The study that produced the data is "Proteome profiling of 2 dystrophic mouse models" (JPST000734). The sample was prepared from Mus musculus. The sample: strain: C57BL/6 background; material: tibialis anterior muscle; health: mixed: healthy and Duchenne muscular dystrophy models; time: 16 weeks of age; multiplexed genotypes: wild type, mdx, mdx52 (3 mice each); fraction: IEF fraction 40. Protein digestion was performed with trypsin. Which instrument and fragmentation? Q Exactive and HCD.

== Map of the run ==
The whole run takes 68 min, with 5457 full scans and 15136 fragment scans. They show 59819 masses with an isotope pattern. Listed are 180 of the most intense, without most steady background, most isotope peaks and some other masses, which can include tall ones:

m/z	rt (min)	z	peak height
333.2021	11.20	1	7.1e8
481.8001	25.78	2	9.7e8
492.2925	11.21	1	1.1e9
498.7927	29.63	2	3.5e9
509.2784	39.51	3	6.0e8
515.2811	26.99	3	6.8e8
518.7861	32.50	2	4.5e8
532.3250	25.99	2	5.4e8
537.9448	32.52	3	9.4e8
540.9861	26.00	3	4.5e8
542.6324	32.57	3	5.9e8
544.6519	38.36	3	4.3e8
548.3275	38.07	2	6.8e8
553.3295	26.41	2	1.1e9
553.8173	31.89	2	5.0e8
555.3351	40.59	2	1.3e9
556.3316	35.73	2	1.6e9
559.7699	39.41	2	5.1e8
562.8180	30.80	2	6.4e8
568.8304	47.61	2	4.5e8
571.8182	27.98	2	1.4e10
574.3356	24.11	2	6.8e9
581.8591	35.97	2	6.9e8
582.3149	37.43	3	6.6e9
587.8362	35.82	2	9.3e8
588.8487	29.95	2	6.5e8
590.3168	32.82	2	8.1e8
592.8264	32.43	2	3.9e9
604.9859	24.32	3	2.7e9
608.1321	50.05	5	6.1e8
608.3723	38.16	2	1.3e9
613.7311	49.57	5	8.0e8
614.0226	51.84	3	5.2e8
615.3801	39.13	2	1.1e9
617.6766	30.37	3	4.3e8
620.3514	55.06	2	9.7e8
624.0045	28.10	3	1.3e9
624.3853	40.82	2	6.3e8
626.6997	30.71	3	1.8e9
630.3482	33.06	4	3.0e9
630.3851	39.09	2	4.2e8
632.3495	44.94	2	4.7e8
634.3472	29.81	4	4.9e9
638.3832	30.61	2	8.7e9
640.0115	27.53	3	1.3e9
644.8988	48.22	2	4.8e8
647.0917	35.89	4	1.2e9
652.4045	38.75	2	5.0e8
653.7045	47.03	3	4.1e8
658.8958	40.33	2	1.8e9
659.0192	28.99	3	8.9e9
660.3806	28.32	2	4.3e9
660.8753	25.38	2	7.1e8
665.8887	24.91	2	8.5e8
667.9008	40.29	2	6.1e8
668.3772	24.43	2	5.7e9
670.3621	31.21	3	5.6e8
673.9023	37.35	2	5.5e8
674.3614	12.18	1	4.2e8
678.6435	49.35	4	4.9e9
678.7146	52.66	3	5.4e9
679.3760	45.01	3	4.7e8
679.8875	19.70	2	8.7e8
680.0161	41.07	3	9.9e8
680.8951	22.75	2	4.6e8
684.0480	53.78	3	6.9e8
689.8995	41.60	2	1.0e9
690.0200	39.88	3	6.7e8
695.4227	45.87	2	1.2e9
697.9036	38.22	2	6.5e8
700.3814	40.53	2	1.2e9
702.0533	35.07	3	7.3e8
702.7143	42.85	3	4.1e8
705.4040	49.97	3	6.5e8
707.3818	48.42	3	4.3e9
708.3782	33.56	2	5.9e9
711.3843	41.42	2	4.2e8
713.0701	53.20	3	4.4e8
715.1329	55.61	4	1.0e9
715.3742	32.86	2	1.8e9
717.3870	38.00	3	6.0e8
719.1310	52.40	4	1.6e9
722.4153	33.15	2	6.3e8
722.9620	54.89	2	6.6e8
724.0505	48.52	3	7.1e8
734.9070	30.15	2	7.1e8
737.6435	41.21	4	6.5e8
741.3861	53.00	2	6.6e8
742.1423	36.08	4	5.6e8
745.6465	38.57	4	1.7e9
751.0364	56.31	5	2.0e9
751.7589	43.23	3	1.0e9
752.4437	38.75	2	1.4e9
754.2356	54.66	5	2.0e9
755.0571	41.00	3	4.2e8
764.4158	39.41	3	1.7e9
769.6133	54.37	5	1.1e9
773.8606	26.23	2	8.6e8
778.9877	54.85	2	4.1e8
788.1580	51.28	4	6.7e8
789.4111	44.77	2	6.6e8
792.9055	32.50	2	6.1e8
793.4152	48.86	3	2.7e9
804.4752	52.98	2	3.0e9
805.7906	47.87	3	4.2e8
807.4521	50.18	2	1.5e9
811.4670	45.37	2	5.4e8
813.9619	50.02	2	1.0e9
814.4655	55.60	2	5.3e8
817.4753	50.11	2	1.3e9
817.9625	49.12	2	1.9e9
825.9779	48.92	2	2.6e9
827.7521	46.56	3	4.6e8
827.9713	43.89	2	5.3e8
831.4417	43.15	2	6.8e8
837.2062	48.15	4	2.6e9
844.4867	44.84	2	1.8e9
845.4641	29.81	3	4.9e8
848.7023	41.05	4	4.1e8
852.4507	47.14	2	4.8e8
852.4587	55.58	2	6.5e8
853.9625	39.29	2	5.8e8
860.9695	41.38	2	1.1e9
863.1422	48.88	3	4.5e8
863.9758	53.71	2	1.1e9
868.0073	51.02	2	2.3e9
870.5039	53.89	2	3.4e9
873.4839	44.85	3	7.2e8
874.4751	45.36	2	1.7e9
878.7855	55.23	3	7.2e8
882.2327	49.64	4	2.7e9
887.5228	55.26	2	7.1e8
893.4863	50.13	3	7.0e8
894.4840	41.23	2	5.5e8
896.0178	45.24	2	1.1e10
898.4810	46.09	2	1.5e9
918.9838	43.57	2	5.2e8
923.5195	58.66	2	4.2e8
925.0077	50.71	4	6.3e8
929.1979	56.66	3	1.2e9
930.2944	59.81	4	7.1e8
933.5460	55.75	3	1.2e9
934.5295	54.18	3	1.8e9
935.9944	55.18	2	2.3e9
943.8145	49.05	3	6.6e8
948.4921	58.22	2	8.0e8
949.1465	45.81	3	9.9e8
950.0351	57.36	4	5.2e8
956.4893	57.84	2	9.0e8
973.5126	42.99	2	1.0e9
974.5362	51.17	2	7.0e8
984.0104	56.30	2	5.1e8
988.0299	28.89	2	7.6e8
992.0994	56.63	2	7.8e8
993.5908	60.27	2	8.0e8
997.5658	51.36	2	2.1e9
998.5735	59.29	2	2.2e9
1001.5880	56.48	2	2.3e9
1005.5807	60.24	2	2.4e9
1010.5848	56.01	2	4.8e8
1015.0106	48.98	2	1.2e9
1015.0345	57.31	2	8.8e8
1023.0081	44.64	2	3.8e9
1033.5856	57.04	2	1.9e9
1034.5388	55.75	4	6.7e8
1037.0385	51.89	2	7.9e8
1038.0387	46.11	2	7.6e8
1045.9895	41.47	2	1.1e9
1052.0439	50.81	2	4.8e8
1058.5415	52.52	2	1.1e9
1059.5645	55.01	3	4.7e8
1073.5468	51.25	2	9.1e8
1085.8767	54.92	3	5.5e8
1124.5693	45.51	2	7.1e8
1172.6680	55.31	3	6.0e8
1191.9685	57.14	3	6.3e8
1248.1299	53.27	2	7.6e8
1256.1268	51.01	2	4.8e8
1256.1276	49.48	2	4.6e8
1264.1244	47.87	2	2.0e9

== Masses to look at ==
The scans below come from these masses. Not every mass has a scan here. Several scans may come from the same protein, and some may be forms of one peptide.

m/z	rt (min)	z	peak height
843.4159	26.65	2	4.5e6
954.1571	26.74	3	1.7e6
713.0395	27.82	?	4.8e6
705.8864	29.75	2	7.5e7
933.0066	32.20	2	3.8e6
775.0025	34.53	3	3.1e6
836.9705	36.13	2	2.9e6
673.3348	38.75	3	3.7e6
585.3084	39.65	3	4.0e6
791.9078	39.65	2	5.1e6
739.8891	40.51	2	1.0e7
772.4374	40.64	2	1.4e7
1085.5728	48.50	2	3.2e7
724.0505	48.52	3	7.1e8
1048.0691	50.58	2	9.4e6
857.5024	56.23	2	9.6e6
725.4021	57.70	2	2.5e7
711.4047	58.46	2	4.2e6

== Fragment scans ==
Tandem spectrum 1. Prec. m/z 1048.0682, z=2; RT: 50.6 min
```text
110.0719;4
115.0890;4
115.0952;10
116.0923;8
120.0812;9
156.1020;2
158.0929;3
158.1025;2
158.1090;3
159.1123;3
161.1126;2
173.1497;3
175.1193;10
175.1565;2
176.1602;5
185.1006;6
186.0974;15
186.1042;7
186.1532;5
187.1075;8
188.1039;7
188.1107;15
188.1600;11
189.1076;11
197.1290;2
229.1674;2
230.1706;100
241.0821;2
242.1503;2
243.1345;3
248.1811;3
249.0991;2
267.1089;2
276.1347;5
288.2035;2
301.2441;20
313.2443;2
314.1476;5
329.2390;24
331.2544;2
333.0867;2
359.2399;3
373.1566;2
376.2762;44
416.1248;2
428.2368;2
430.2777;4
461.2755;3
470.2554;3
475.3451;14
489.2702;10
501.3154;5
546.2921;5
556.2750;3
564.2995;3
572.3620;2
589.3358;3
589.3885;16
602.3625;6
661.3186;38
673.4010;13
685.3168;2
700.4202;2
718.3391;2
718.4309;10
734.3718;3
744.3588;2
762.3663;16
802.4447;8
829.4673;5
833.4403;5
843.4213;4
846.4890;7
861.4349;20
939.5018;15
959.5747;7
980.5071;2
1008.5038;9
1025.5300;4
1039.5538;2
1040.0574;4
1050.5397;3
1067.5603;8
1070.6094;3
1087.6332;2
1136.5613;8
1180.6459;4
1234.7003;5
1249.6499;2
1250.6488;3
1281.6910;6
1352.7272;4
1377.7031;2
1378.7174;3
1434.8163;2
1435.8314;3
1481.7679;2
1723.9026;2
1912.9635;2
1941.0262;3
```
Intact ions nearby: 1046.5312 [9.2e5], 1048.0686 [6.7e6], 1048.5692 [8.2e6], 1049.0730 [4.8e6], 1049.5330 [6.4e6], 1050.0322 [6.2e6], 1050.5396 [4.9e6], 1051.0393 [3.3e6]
Peptide call: [TMT6plex]-VC[Carbamidomethyl]GDTVFQLQENVK[TMT6plex]
Probability: 99%
Fragment annotation: 376.28 y1, 475.35 y2, 589.39 y3, 718.43 y4, 846.49 y5, 959.57 y6, 1087.63 y7, 1234.70 y8, 1434.82 y10, 329.24 b1, 489.27 b2, 546.29 b3, 661.32 b4, 762.37 b5, 861.43 b6, 1008.50 b7, 1136.56 b8, 1249.65 b9, 1377.70 b10, 572.36 y3-NH3, 700.42 y4-H2O, 829.47 y5-NH3, 1070.61 y7-NH3, 744.36 b5-H2O, 843.42 b6-H2O, 301.24 a1, 461.28 a2, 734.37 a5, 833.44 a6, 980.51 a7, 1039.55 precursor-NH3^2, 242.15 internal QL, 276.13 internal FQ, 333.09 internal C[Carbamidomethyl]GD, 120.08 immonium F, 230.17 tag ion, 1040.06 precursor-NH3^2 M+1, 1250.65 b9 M+1, 1378.72 b10 M+1, 1435.83 y10 M+1

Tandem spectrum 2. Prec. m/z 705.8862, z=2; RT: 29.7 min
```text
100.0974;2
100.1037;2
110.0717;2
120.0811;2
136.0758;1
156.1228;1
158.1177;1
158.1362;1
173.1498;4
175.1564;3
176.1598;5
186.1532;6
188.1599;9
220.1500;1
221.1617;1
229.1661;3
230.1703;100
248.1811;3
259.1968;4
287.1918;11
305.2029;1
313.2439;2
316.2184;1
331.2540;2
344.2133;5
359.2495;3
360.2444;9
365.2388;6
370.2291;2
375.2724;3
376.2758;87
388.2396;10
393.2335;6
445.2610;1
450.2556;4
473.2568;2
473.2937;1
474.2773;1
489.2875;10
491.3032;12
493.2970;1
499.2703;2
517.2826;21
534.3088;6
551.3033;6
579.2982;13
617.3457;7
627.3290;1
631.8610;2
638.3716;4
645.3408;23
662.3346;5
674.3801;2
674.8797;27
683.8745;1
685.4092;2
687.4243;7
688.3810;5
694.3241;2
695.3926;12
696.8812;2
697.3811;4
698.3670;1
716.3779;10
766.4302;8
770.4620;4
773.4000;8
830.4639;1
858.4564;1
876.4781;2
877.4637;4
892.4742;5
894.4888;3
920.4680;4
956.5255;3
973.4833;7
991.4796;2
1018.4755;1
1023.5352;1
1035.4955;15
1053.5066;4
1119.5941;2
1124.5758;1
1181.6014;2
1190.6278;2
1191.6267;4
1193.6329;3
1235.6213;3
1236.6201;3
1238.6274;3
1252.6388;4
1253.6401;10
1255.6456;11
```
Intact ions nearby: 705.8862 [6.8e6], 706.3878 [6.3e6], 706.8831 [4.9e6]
Peptide call: [TMT6plex]-GTEQAGFDK[TMT6plex]
Probability: 99%
Fragment annotation: 376.28 y1, 491.30 y2, 638.37 y3, 695.39 y4, 766.43 y5, 894.49 y6, 1023.54 y7, 1124.58 y8, 287.19 b1, 388.24 b2, 517.28 b3, 645.34 b4, 716.38 b5, 773.40 b6, 920.47 b7, 1035.50 b8, 359.25 y1-NH3, 473.29 y2-H2O, 474.28 y2-NH3, 876.48 y6-H2O, 877.46 y6-NH3, 370.23 b2-H2O, 499.27 b3-H2O, 627.33 b4-H2O, 698.37 b5-H2O, 1018.48 b8-NH3, 259.20 a1, 360.24 a2, 489.29 a3, 617.35 a4, 688.38 a5, 892.47 a7, 696.88 precursor-H2O^2, 120.08 immonium F, 230.17 tag ion

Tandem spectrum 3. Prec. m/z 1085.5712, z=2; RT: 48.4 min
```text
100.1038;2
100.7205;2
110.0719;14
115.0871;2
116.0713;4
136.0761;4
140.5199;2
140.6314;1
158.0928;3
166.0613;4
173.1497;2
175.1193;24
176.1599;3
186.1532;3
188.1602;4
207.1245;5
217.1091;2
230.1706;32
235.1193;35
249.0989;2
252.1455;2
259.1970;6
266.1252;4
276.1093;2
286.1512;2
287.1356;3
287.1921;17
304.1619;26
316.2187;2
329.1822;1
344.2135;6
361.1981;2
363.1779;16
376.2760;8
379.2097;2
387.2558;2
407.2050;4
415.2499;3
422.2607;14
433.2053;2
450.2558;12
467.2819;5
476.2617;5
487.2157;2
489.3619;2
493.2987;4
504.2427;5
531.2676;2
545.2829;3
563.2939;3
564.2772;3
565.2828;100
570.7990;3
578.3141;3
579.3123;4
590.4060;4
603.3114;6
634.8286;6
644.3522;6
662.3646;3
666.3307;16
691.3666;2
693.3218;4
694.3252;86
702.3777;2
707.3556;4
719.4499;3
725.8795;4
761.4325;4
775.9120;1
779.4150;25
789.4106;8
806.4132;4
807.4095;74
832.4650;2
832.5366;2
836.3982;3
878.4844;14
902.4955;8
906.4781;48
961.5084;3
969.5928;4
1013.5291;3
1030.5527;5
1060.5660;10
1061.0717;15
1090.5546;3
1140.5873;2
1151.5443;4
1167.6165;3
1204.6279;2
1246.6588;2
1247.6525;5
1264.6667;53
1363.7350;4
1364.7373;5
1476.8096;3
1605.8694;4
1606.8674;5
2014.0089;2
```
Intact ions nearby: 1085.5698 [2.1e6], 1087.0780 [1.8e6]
Peptide call: [TMT6plex]-GYDELVPHQISVVAEER
Probability: 99%
Fragment annotation: 175.12 y1, 304.16 y2, 433.21 y3, 504.24 y4, 603.31 y5, 702.38 y6, 789.41 y7, 902.50 y8, 1030.55 y9, 1167.62 y10, 1264.67 y11, 1363.74 y12, 1476.81 y13, 1605.87 y14, 287.19 b1, 450.26 b2, 565.28 b3, 694.33 b4, 807.41 b5, 906.48 b6, 1140.59 b8, 570.80 b8^2, 634.83 b9^2, 691.37 b10^2, 158.09 y1-NH3, 286.15 y2-H2O, 287.14 y2-NH3, 487.22 y4-NH3, 1013.53 y9-NH3, 1246.66 y11-H2O, 725.88 b11-H2O^2, 775.91 b12-NH3^2, 259.20 a1, 422.26 a2, 666.33 a4, 779.42 a5, 878.48 a6, 207.12 internal PH-CO, 235.12 internal PH, 266.13 internal HQ, 329.18 internal QIS, 363.18 internal PHQ, 379.21 internal HQI, 476.26 internal PHQI, 563.29 internal PHQIS, 662.36 internal PHQISV, 110.07 immonium H, 136.08 immonium Y, 230.17 tag ion, 1364.74 y12 M+1, 1606.87 y14 M+1

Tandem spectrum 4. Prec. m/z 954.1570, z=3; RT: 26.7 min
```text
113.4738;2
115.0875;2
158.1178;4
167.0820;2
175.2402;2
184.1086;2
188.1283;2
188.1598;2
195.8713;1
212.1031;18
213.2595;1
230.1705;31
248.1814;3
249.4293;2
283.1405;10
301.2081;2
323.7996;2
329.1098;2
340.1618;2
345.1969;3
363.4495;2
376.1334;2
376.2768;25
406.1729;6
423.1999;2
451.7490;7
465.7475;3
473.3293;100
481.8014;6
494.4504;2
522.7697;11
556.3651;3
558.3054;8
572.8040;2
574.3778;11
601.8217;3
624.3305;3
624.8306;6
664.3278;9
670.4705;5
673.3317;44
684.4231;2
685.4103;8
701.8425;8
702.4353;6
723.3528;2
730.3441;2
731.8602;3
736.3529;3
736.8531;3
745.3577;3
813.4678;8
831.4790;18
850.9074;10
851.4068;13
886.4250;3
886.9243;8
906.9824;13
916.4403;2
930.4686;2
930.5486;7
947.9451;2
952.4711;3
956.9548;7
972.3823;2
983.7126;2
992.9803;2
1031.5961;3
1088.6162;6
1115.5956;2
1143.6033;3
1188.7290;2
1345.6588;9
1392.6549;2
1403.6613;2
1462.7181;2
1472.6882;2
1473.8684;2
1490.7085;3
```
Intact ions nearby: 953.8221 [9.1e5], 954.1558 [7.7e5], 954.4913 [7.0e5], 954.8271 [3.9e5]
Peptide call: [TMT6plex]-ANRTEENVSDGSPNAGTVEQTPK[TMT6plex] with an M+1 precursor
Probability: 99%
Fragment annotation: 376.28 y1, 473.33 y2, 574.38 y3, 702.44 y4, 831.48 y5, 930.55 y6, 1031.60 y7, 1088.62 y8, 301.21 b1, 465.75 b6^2, 522.77 b7^2, 1143.60 b8, 1345.66 b10, 673.33 b10^2, 701.84 b11^2, 745.36 b12^2, 850.91 b14^2, 886.43 b15^2, 556.37 y3-H2O, 684.42 y4-H2O, 685.41 y4-NH3, 813.47 y5-H2O, 664.33 b10-H2O^2, 1472.69 b12-NH3, 736.35 b12-H2O^2, 736.85 b12-NH3^2, 956.95 b17-NH3^2, 1115.60 a8, 184.11 internal PN-CO, 212.10 internal PN, 283.14 internal PNA, 340.16 internal PNAG, 230.17 tag ion, 851.41 b14^2 M+1, 886.92 b15^2 M+1

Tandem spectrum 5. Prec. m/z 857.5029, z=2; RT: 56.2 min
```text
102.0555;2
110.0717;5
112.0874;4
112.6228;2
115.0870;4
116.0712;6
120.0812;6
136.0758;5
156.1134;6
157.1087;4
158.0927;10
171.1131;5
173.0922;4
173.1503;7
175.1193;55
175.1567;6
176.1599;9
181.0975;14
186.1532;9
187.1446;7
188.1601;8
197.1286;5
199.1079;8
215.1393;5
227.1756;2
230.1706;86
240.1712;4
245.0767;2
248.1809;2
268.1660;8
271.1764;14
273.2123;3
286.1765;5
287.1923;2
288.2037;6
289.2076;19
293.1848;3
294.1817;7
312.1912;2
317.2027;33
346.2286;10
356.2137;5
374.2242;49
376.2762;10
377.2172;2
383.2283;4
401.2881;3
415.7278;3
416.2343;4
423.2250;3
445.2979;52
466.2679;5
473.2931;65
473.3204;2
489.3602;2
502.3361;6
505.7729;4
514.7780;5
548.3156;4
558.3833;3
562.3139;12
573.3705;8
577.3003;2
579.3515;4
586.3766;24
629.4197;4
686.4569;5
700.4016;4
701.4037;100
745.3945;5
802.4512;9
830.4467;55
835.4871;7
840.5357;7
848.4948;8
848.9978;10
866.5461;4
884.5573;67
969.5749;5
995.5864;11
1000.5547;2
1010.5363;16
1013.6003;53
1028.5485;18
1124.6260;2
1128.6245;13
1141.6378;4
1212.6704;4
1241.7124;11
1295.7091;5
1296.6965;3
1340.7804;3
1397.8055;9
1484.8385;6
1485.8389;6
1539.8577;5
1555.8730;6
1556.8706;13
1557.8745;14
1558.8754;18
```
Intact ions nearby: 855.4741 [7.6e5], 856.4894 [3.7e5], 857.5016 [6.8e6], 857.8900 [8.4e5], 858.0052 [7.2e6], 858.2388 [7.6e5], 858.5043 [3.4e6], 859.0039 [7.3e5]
Peptide call: [TMT6plex]-SGVLDEPTIATILR
Probability: 99%
Fragment annotation: 175.12 y1, 288.20 y2, 401.29 y3, 502.34 y4, 573.37 y5, 686.46 y6, 884.56 y8, 1013.60 y9, 1128.62 y10, 1241.71 y11, 1340.78 y12, 1397.81 y13, 317.20 b1, 374.22 b2, 473.29 b3, 586.38 b4, 701.40 b5, 830.45 b6, 1028.55 b8, 1141.64 b9, 1212.67 b10, 157.11 y1-H2O, 158.09 y1-NH3, 271.18 y2-NH3, 866.55 y8-H2O, 995.59 y9-H2O, 356.21 b2-H2O, 1010.54 b8-H2O, 1295.71 b11-H2O, 289.21 a1, 346.23 a2, 445.30 a3, 558.38 a4, 802.45 a6, 1000.55 a8, 848.49 precursor-H2O^2, 171.11 internal PT-CO, 173.09 internal AT, 181.10 internal PT-H2O, 187.14 internal TI-CO, 197.13 internal TI-H2O, 199.11 internal PT, 215.14 internal TI, 227.18 internal IL, 245.08 internal DE, 268.17 internal TIA-H2O, 286.18 internal TIA, 294.18 internal PTI-H2O, 312.19 internal PTI, 383.23 internal PTIA, 102.06 immonium E, 112.09 immonium R-NH3, 230.17 tag ion, 849.00 precursor-H2O^2 M+1

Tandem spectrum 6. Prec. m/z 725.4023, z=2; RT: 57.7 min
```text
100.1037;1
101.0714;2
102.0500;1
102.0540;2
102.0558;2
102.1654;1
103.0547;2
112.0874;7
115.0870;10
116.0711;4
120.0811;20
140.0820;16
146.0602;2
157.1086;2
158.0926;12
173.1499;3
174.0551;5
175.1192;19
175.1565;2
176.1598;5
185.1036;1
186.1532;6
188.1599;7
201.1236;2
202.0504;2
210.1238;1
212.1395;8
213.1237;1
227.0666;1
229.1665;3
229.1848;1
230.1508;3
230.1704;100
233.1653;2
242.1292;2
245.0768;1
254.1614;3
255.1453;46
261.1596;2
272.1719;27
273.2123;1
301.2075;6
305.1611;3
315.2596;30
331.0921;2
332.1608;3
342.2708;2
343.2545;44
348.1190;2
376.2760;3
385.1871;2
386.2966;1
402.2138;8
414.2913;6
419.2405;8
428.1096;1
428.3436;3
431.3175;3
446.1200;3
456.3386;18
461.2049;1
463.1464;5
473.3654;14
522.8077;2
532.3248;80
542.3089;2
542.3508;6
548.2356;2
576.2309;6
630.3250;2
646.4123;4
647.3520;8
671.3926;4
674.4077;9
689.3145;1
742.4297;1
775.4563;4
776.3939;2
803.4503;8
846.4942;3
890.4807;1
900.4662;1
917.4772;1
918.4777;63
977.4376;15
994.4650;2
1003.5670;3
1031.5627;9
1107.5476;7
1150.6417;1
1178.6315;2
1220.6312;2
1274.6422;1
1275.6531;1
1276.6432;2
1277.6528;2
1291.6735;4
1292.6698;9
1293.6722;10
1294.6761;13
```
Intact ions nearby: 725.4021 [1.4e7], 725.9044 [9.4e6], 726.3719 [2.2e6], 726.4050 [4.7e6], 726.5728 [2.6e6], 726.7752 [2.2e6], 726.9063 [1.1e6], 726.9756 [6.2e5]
Peptide call: [TMT6plex]-IIW[Dioxidation]EDIFPR
Probability: 90%
Fragment annotation: 175.12 y1, 272.17 y2, 419.24 y3, 532.32 y4, 647.35 y5, 776.39 y6, 994.47 y7, 1107.55 y8, 343.25 b1, 456.34 b2, 674.41 b3, 803.45 b4, 918.48 b5, 1031.56 b6, 1178.63 b7, 157.11 y1-H2O, 158.09 y1-NH3, 254.16 y2-H2O, 255.15 y2-NH3, 402.21 y3-NH3, 630.33 y5-NH3, 977.44 y7-NH3, 900.47 b5-H2O, 315.26 a1, 428.34 a2, 646.41 a3, 775.46 a4, 890.48 a5, 1003.57 a6, 1150.64 a7, 227.07 internal ED-H2O, 233.17 internal IF-CO, 245.08 internal ED, 261.16 internal IF, 332.16 internal IW[Dioxidation], 348.12 internal W[Dioxidation]E, 461.20 internal IW[Dioxidation]E, 463.15 internal W[Dioxidation]ED, 576.23 internal IW[Dioxidation]ED, 102.06 immonium E, 112.09 immonium R-NH3, 120.08 immonium F, 230.17 tag ion

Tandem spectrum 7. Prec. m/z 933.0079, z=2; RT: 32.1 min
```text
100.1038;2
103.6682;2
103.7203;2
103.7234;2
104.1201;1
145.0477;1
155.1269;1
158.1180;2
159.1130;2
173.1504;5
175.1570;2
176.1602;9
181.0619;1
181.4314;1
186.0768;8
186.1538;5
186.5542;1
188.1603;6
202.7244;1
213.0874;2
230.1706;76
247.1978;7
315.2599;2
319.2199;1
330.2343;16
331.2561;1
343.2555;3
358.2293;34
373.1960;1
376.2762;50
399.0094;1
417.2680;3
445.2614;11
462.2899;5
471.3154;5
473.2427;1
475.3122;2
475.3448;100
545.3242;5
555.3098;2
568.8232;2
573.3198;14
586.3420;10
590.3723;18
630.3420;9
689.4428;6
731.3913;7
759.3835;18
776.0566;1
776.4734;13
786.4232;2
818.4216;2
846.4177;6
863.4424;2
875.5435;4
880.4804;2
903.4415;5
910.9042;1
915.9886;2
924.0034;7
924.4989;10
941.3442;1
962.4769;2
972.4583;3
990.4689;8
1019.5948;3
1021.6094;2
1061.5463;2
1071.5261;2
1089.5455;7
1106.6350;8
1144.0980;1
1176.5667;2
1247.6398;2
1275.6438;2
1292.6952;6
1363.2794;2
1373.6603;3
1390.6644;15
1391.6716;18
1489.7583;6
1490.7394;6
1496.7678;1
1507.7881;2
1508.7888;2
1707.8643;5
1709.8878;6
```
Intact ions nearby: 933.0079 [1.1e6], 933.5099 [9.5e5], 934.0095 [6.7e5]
Peptide call: [TMT6plex]-QSQGESGSVSVDVK[TMT6plex]
Probability: 99%
Fragment annotation: 376.28 y1, 475.34 y2, 590.37 y3, 689.44 y4, 776.47 y5, 875.54 y6, 1019.59 y8, 1106.64 y9, 1292.70 y11, 1507.79 y13, 358.23 b1, 445.26 b2, 573.32 b3, 630.34 b4, 759.38 b5, 846.42 b6, 903.44 b7, 990.47 b8, 1089.55 b9, 1176.57 b10, 1275.64 b11, 1390.66 b12, 1490.74 y13-NH3, 555.31 b3-H2O, 972.46 b8-H2O, 1071.53 b9-H2O, 330.23 a1, 417.27 a2, 545.32 a3, 731.39 a5, 818.42 a6, 962.48 a8, 1061.55 a9, 1247.64 a11, 924.00 precursor-H2O^2, 924.50 precursor-NH3^2, 230.17 tag ion, 1391.67 b12 M+1, 1508.79 y13 M+1

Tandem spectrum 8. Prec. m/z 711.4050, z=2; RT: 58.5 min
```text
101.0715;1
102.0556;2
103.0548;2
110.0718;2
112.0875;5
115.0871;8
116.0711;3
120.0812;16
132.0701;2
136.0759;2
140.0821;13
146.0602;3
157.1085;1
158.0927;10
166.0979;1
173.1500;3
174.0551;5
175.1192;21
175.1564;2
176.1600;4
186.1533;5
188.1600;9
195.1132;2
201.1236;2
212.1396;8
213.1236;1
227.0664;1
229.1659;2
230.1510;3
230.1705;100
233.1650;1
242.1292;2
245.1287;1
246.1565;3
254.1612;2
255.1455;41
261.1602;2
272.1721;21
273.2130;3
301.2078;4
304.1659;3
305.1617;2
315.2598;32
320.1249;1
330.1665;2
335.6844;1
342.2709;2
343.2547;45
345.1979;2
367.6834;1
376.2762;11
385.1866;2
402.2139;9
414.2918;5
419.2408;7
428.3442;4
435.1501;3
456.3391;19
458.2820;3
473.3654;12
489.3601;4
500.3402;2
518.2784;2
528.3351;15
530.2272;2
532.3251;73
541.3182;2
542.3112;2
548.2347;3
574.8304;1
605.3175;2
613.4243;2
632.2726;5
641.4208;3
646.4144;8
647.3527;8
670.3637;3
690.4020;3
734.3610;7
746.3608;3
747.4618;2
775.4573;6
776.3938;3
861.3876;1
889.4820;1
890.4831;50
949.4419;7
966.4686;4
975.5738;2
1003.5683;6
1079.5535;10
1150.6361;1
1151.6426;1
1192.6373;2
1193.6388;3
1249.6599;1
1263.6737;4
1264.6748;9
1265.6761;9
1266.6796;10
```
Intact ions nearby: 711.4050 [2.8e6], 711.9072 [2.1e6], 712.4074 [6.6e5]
Compared with scan 6, the neutral mass is about 27.99 Da lighter. Shared peaks include that scan's b1, b2, y1, y2, y3, y4, y5 and y6. Moved by the same mass: that scan's b3 to 646.41, b4 to 775.46, b5 to 890.48, b6 to 1003.57, b7 to 1150.64.
Peptide call: [TMT6plex]-IIW[Trp->Kynurenin]EDIFPR
Probability: 90%
Fragment annotation: 175.12 y1, 272.17 y2, 419.24 y3, 532.33 y4, 647.35 y5, 776.39 y6, 966.47 y7, 1079.55 y8, 343.25 b1, 456.34 b2, 646.41 b3, 775.46 b4, 890.48 b5, 1003.57 b6, 1150.64 b7, 157.11 y1-H2O, 158.09 y1-NH3, 254.16 y2-H2O, 255.15 y2-NH3, 402.21 y3-NH3, 949.44 y7-NH3, 315.26 a1, 428.34 a2, 747.46 a4, 975.57 a6, 233.17 internal IF-CO, 245.13 internal FP, 261.16 internal IF, 304.17 internal IW[Trp->Kynurenin], 320.12 internal W[Trp->Kynurenin]E, 435.15 internal W[Trp->Kynurenin]ED, 548.23 internal IW[Trp->Kynurenin]ED, 102.06 immonium E, 112.09 immonium R-NH3, 120.08 immonium F, 230.17 tag ion, 1151.64 b7 M+1

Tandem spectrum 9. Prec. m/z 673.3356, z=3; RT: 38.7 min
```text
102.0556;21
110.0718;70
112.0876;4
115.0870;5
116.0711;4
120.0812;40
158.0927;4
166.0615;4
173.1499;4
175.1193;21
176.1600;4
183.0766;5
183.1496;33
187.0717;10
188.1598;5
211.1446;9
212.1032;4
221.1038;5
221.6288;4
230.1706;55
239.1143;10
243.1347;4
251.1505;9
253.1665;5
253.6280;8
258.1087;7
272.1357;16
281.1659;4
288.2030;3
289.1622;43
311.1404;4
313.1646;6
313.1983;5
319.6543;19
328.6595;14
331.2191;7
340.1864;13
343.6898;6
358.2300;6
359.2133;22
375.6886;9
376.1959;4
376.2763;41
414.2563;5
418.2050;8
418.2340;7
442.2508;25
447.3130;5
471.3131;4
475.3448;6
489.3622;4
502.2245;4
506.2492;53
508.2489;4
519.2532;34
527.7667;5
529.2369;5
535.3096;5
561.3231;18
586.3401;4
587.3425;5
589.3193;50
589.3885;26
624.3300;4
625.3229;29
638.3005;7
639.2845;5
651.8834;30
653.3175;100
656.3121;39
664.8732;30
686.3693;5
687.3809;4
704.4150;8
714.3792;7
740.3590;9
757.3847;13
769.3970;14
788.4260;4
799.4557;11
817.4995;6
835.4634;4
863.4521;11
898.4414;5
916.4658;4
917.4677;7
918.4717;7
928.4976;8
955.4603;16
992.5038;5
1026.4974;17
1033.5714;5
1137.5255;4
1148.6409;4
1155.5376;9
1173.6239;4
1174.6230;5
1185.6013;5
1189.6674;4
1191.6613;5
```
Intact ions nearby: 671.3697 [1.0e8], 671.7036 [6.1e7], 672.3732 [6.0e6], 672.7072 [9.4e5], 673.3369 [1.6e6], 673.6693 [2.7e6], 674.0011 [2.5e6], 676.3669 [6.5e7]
Peptide call: [TMT6plex]-EM[Oxidation]FPIEAGEIHTENR
Probability: 99%
Fragment annotation: 175.12 y1, 289.16 y2, 418.21 y3, 519.25 y4, 656.31 y5, 328.66 y5^2, 769.40 y6, 898.44 y7, 955.46 y8, 1026.50 y9, 1155.54 y10, 359.21 b1, 506.25 b2, 653.32 b3, 863.45 b5, 992.50 b6, 158.09 y1-NH3, 272.14 y2-NH3, 502.22 y4-NH3, 638.30 y5-H2O, 639.28 y5-NH3, 319.65 y5-H2O^2, 376.20 y6-H2O^2, 1137.53 y10-H2O, 442.25 b2-CH4SO, 589.32 b3-CH4SO, 686.37 b4-CH4SO, 799.46 b5-CH4SO, 928.50 b6-CH4SO, 1185.60 b9-CH4SO, 331.22 a1, 625.32 a3, 835.46 a5, 183.15 internal PI-CO, 187.07 internal GE, 211.14 internal PI, 221.10 internal HT-H2O, 239.11 internal HT, 243.13 internal IE, 251.15 internal IH, 258.11 internal EAG, 340.19 internal PIE, 102.06 immonium E, 110.07 immonium H, 112.09 immonium R-NH3, 120.08 immonium F, 230.17 tag ion

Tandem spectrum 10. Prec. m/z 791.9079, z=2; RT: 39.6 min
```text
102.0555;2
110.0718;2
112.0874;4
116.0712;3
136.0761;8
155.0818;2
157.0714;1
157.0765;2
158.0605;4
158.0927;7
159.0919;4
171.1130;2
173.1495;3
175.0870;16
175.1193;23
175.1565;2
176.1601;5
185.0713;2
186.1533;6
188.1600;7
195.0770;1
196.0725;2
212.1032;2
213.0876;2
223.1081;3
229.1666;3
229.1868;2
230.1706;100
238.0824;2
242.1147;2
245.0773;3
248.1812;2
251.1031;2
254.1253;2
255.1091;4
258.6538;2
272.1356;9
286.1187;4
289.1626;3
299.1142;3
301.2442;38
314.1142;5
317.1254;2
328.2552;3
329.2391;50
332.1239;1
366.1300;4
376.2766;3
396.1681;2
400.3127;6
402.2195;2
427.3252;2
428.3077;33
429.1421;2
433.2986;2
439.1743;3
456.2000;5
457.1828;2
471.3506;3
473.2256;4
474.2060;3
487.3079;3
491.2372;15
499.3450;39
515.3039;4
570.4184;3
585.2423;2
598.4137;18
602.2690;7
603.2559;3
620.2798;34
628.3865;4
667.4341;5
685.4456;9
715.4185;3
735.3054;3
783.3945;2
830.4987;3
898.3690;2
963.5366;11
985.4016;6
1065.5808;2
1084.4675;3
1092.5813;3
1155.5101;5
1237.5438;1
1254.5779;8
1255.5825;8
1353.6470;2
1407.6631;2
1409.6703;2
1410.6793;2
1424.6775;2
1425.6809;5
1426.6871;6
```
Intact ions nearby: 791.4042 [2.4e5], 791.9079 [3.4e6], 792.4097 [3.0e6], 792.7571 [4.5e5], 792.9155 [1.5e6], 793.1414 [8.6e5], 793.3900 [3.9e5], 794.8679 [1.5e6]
Peptide call: [TMT6plex]-VVAVSYDEW[Oxidation]NR
Probability: 90%
Fragment annotation: 175.12 y1, 289.16 y2, 491.24 y3, 620.28 y4, 735.31 y5, 898.37 y6, 985.40 y7, 1084.47 y8, 1155.51 y9, 1254.58 y10, 329.24 b1, 428.31 b2, 499.35 b3, 598.41 b4, 685.45 b5, 963.54 b7, 1092.58 b8, 158.09 y1-NH3, 272.14 y2-NH3, 473.23 y3-H2O, 474.21 y3-NH3, 602.27 y4-H2O, 603.26 y4-NH3, 1237.54 y10-NH3, 667.43 b5-H2O, 830.50 b6-H2O, 301.24 a1, 400.31 a2, 471.35 a3, 570.42 a4, 783.39 precursor-NH3^2, 171.11 internal VA, 223.11 internal SY-CO, 245.08 internal DE, 251.10 internal SY, 314.11 internal EW[Oxidation]-H2O, 317.13 internal W[Oxidation]N, 332.12 internal EW[Oxidation], 366.13 internal SYD, 102.06 immonium E, 112.09 immonium R-NH3, 136.08 immonium Y, 159.09 immonium W, 230.17 tag ion, 1255.58 y10 M+1

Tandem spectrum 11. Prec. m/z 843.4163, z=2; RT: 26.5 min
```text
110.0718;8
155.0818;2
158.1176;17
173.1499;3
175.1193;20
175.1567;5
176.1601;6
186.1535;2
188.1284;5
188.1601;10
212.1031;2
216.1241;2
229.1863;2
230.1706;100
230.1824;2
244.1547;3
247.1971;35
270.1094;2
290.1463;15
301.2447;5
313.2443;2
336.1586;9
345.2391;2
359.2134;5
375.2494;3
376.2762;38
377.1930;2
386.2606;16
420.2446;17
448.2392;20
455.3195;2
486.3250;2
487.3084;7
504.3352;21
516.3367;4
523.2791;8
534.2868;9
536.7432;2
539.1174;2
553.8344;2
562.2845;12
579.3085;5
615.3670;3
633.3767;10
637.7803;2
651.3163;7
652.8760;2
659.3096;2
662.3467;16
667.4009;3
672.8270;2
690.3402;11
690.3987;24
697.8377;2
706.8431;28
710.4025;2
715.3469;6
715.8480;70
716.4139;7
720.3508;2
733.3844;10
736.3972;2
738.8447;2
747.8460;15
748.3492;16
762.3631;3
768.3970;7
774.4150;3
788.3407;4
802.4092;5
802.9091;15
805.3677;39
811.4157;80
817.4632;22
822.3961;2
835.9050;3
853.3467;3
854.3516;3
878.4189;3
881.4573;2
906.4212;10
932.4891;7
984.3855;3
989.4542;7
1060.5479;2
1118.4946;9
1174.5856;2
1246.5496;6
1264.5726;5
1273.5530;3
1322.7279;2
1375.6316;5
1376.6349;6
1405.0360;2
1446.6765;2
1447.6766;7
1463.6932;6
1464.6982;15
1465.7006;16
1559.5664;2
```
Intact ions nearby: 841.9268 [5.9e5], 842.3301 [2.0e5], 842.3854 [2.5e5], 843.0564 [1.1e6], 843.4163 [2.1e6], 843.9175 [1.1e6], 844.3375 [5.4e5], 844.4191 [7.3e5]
Peptide call: [TMT6plex]-W[Dioxidation]NQDTM[Oxidation]EQK[TMT6plex]
Probability: 90%
Fragment annotation: 376.28 y1, 504.34 y2, 633.38 y3, 881.46 y5, 448.24 b1, 562.28 b2, 690.34 b3, 805.37 b4, 906.42 b5, 486.33 y2-H2O, 487.31 y2-NH3, 615.37 y3-H2O, 716.41 y4-CH4SO, 817.46 y5-CH4SO, 932.49 y6-CH4SO, 1060.55 y7-CH4SO, 1174.59 y8-CH4SO, 788.34 b4-NH3, 989.45 b6-CH4SO, 1118.49 b7-CH4SO, 1246.55 b8-CH4SO, 420.24 a1, 534.29 a2, 662.35 a3, 878.42 a5, 811.42 precursor-CH4SO^2, 230.17 tag ion

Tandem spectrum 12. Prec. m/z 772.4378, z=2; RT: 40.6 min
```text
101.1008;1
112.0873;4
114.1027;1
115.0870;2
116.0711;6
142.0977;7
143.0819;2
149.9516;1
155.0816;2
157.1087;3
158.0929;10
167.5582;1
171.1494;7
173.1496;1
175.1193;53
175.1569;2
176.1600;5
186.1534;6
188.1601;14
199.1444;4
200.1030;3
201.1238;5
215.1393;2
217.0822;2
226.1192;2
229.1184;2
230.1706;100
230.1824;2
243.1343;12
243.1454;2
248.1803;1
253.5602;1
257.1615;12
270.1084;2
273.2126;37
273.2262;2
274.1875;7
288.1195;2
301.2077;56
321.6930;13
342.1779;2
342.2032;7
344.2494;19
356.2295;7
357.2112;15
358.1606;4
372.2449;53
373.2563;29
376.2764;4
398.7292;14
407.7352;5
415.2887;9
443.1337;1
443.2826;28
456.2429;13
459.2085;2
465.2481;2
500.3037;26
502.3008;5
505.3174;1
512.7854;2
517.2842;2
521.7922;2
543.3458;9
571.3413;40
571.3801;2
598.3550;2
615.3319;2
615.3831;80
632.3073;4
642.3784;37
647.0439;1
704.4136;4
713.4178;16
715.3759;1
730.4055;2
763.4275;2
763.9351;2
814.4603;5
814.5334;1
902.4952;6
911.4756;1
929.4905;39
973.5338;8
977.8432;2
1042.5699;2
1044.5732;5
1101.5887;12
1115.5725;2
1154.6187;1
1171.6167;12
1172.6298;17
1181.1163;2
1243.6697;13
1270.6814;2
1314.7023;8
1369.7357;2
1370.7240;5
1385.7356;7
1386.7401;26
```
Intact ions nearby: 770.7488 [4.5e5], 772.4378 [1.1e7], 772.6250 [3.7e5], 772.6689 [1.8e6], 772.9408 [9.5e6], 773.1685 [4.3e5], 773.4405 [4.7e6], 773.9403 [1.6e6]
Peptide call: [TMT6plex]-AAAGAAATDLEVVR
Probability: 99%
Fragment annotation: 175.12 y1, 274.19 y2, 373.26 y3, 502.30 y4, 615.38 y5, 730.41 y6, 902.50 y8, 973.53 y9, 1044.57 y10, 1101.59 y11, 1172.63 y12, 1243.67 y13, 301.21 b1, 372.24 b2, 443.28 b3, 500.30 b4, 571.34 b5, 642.38 b6, 713.42 b7, 814.46 b8, 929.49 b9, 1042.57 b10, 1171.62 b11, 1270.68 b12, 157.11 y1-H2O, 158.09 y1-NH3, 257.16 y2-NH3, 356.23 y3-NH3, 598.36 y5-NH3, 1154.62 y12-H2O, 911.48 b9-H2O, 273.21 a1, 344.25 a2, 415.29 a3, 543.35 a5, 763.43 precursor-H2O^2, 115.09 internal AA-CO, 143.08 internal AA, 171.15 internal VV-CO, 199.14 internal VV, 200.10 internal AAG, 201.12 internal DL-CO, 215.14 internal LE-CO, 217.08 internal TD, 229.12 internal DL, 243.13 internal LE, 270.11 internal ATD-H2O, 288.12 internal ATD, 342.20 internal LEV, 358.16 internal DLE, 459.21 internal TDLE, 112.09 immonium R-NH3, 230.17 tag ion, 763.94 precursor-H2O^2 M+1

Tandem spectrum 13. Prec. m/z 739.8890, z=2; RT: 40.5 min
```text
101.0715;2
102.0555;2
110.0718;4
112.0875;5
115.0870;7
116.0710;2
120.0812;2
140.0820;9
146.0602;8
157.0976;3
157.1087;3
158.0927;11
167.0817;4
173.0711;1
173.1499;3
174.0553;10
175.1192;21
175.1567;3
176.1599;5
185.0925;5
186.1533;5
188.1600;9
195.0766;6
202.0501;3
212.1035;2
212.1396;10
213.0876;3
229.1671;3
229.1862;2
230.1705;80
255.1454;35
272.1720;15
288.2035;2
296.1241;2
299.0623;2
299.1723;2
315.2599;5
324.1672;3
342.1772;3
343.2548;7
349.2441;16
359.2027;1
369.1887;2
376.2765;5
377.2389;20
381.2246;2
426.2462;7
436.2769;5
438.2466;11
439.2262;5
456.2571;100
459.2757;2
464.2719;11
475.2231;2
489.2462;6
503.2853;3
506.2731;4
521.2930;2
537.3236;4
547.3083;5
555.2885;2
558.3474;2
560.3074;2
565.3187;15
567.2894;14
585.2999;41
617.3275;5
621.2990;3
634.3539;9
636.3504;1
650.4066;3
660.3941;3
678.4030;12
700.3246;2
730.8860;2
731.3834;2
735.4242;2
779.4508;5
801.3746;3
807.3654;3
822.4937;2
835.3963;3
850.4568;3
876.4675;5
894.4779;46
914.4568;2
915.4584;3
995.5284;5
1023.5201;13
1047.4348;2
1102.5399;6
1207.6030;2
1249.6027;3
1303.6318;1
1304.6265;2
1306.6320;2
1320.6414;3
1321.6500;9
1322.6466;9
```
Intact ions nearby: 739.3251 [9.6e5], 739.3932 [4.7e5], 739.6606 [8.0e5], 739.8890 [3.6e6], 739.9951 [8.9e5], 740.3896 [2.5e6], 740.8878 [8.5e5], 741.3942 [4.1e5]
Peptide call: [TMT6plex]-FSTLTDEPSPR
Probability: 99%
Fragment annotation: 175.12 y1, 272.17 y2, 359.20 y3, 456.26 y4, 585.30 y5, 700.32 y6, 801.37 y7, 914.46 y8, 1102.54 y10, 377.24 b1, 464.27 b2, 565.32 b3, 678.40 b4, 779.45 b5, 894.48 b6, 1023.52 b7, 1207.60 b9, 157.11 y1-H2O, 158.09 y1-NH3, 255.15 y2-NH3, 342.18 y3-NH3, 438.25 y4-H2O, 439.23 y4-NH3, 567.29 y5-H2O, 547.31 b3-H2O, 660.39 b4-H2O, 876.47 b6-H2O, 349.24 a1, 436.28 a2, 537.32 a3, 650.41 a4, 995.53 a7, 730.89 precursor-H2O^2, 157.10 internal PS-CO, 167.08 internal PS-H2O, 185.09 internal PS, 102.06 immonium E, 112.09 immonium R-NH3, 120.08 immonium F, 230.17 tag ion, 731.38 precursor-H2O^2 M+1

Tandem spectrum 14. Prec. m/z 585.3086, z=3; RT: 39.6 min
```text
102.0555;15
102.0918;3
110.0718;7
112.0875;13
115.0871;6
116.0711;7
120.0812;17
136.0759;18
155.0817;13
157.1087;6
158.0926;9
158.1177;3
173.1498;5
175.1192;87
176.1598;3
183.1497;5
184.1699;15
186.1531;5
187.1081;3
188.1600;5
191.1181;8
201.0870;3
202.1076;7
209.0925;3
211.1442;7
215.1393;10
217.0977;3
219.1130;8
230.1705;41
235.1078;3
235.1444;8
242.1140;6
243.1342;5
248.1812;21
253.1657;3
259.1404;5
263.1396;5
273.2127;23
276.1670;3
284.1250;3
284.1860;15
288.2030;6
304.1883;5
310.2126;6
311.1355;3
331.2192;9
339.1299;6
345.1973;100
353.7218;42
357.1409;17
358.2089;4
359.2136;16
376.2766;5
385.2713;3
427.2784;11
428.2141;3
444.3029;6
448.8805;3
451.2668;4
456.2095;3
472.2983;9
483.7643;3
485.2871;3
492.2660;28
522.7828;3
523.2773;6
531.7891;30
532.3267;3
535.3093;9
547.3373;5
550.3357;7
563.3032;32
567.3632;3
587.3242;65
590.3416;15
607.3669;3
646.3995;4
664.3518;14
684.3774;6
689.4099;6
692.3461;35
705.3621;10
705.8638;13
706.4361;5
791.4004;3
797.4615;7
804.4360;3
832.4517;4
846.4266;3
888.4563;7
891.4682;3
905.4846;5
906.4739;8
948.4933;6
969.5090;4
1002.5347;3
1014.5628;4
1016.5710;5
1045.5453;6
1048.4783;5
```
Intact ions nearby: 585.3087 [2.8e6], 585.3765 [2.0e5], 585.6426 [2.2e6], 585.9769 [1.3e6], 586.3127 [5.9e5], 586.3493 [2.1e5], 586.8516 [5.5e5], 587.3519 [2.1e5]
Peptide call: [TMT6plex]-N[Deamidated]FAEPGSDVYLRR
Probability: 99%
Fragment annotation: 175.12 y1, 331.22 y2, 444.30 y3, 607.37 y4, 304.19 y4^2, 706.44 y5, 353.72 y5^2, 531.79 y9^2, 705.36 y12^2, 345.20 b1, 492.27 b2, 563.30 b3, 692.35 b4, 846.43 b6, 1048.48 b8, 157.11 y1-H2O, 158.09 y1-NH3, 427.28 y3-NH3, 590.34 y4-NH3, 689.41 y5-NH3, 804.44 y6-NH3, 891.47 y7-NH3, 948.49 y8-NH3, 1045.55 y9-NH3, 522.78 y9-H2O^2, 523.28 y9-NH3^2, 535.31 a3, 664.35 a4, 155.08 internal PG, 191.12 internal FA-CO, 201.09 internal AE, 219.11 internal FA, 235.14 internal VY-CO, 242.11 internal PGS, 263.14 internal VY, 284.13 internal EPG, 357.14 internal PGSD, 456.21 internal PGSDV, 532.33 internal VYLR, 102.06 immonium E, 112.09 immonium R-NH3, 120.08 immonium F, 136.08 immonium Y, 230.17 tag ion, 705.86 y12^2 M+1

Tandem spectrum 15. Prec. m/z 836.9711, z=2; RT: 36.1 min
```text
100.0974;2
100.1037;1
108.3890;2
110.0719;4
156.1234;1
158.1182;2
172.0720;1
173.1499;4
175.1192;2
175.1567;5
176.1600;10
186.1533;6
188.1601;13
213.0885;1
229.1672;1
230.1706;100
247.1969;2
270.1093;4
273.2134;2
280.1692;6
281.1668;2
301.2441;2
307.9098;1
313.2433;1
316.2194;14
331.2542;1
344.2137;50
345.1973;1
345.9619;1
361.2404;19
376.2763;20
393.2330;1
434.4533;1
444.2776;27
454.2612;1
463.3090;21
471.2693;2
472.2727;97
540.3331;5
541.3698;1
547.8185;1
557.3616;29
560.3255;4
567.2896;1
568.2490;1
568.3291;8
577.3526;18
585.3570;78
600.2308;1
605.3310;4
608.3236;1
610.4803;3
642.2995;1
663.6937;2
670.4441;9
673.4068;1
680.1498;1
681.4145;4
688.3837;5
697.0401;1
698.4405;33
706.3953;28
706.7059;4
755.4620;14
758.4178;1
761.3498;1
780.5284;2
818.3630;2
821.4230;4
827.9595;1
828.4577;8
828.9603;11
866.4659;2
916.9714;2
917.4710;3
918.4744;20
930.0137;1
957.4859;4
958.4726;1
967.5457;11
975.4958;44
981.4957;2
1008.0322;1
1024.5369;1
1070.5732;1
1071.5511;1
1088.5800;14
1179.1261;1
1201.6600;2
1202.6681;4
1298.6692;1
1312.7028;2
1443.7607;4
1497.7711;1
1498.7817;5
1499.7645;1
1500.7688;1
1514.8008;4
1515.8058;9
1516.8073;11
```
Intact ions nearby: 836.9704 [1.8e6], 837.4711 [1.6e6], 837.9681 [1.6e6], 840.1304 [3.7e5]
Peptide call: [TMT6plex]-NQLLGPDENSK[TMT6plex]
Probability: 99%
Fragment annotation: 376.28 y1, 463.31 y2, 577.35 y3, 706.40 y4, 821.42 y5, 918.47 y6, 975.50 y7, 1088.58 y8, 1201.66 y9, 344.21 b1, 472.27 b2, 585.36 b3, 698.44 b4, 755.46 b5, 967.55 b7, 560.33 y3-NH3, 688.38 y4-H2O, 957.49 y7-H2O, 958.47 y7-NH3, 1070.57 y8-H2O, 1071.55 y8-NH3, 1312.70 y10-NH3, 454.26 b2-H2O, 568.33 b3-NH3, 681.41 b4-NH3, 316.22 a1, 444.28 a2, 557.36 a3, 670.44 a4, 827.96 precursor-H2O^2, 828.46 precursor-NH3^2, 213.09 internal PD, 270.11 internal GPD, 230.17 tag ion, 828.96 precursor-NH3^2 M+1

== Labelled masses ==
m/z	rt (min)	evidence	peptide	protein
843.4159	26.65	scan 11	[TMT6plex]-W[Dioxidation]NQDTM[Oxidation]EQK[TMT6plex]	Sf1
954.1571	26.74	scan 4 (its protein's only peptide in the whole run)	[TMT6plex]-ANRTEENVSDGSPNAGTVEQTPK[TMT6plex] with an M+1 precursor	Cdkn1b (rests on one peptide)
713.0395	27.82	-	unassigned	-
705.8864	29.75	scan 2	[TMT6plex]-GTEQAGFDK[TMT6plex]	Synm
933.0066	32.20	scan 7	[TMT6plex]-QSQGESGSVSVDVK[TMT6plex]	Synm
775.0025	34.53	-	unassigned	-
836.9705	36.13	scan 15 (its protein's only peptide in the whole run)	[TMT6plex]-NQLLGPDENSK[TMT6plex]	Ptpn6 (rests on one peptide)
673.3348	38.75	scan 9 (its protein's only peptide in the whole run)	[TMT6plex]-EM[Oxidation]FPIEAGEIHTENR	Ncf1 (rests on one peptide)
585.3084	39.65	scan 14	[TMT6plex]-N[Deamidated]FAEPGSDVYLRR	Agl
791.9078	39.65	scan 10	[TMT6plex]-VVAVSYDEW[Oxidation]NR	Agl
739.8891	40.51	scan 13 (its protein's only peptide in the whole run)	[TMT6plex]-FSTLTDEPSPR	Gapvd1 (rests on one peptide)
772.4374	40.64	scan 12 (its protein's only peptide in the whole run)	[TMT6plex]-AAAGAAATDLEVVR	Pigs (rests on one peptide)
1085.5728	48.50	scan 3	[TMT6plex]-GYDELVPHQISVVAEER	Agl
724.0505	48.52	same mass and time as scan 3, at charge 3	[TMT6plex]-GYDELVPHQISVVAEER	Agl
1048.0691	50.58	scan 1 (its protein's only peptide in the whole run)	[TMT6plex]-VC[Carbamidomethyl]GDTVFQLQENVK[TMT6plex]	Itga7 (rests on one peptide)
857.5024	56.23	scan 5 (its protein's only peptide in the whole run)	[TMT6plex]-SGVLDEPTIATILR	Oxsr1 (rests on one peptide)
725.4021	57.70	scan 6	[TMT6plex]-IIW[Dioxidation]EDIFPR	Agl
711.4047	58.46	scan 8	[TMT6plex]-IIW[Trp->Kynurenin]EDIFPR	Agl

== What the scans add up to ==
- Scans 2 and 7: 2 peptides of Synemin (Synm, Q70IV5). These scans cover residues 974-987 and 1514-1522 of its 1561 residues.
- Scans 3, 6, 8, 10 and 14: 4 peptides of Glycogen debranching enzyme (Agl, F8VPN4). These scans cover residues 287-295, 470-482, 659-675 and 1319-1329 of its 1532 residues.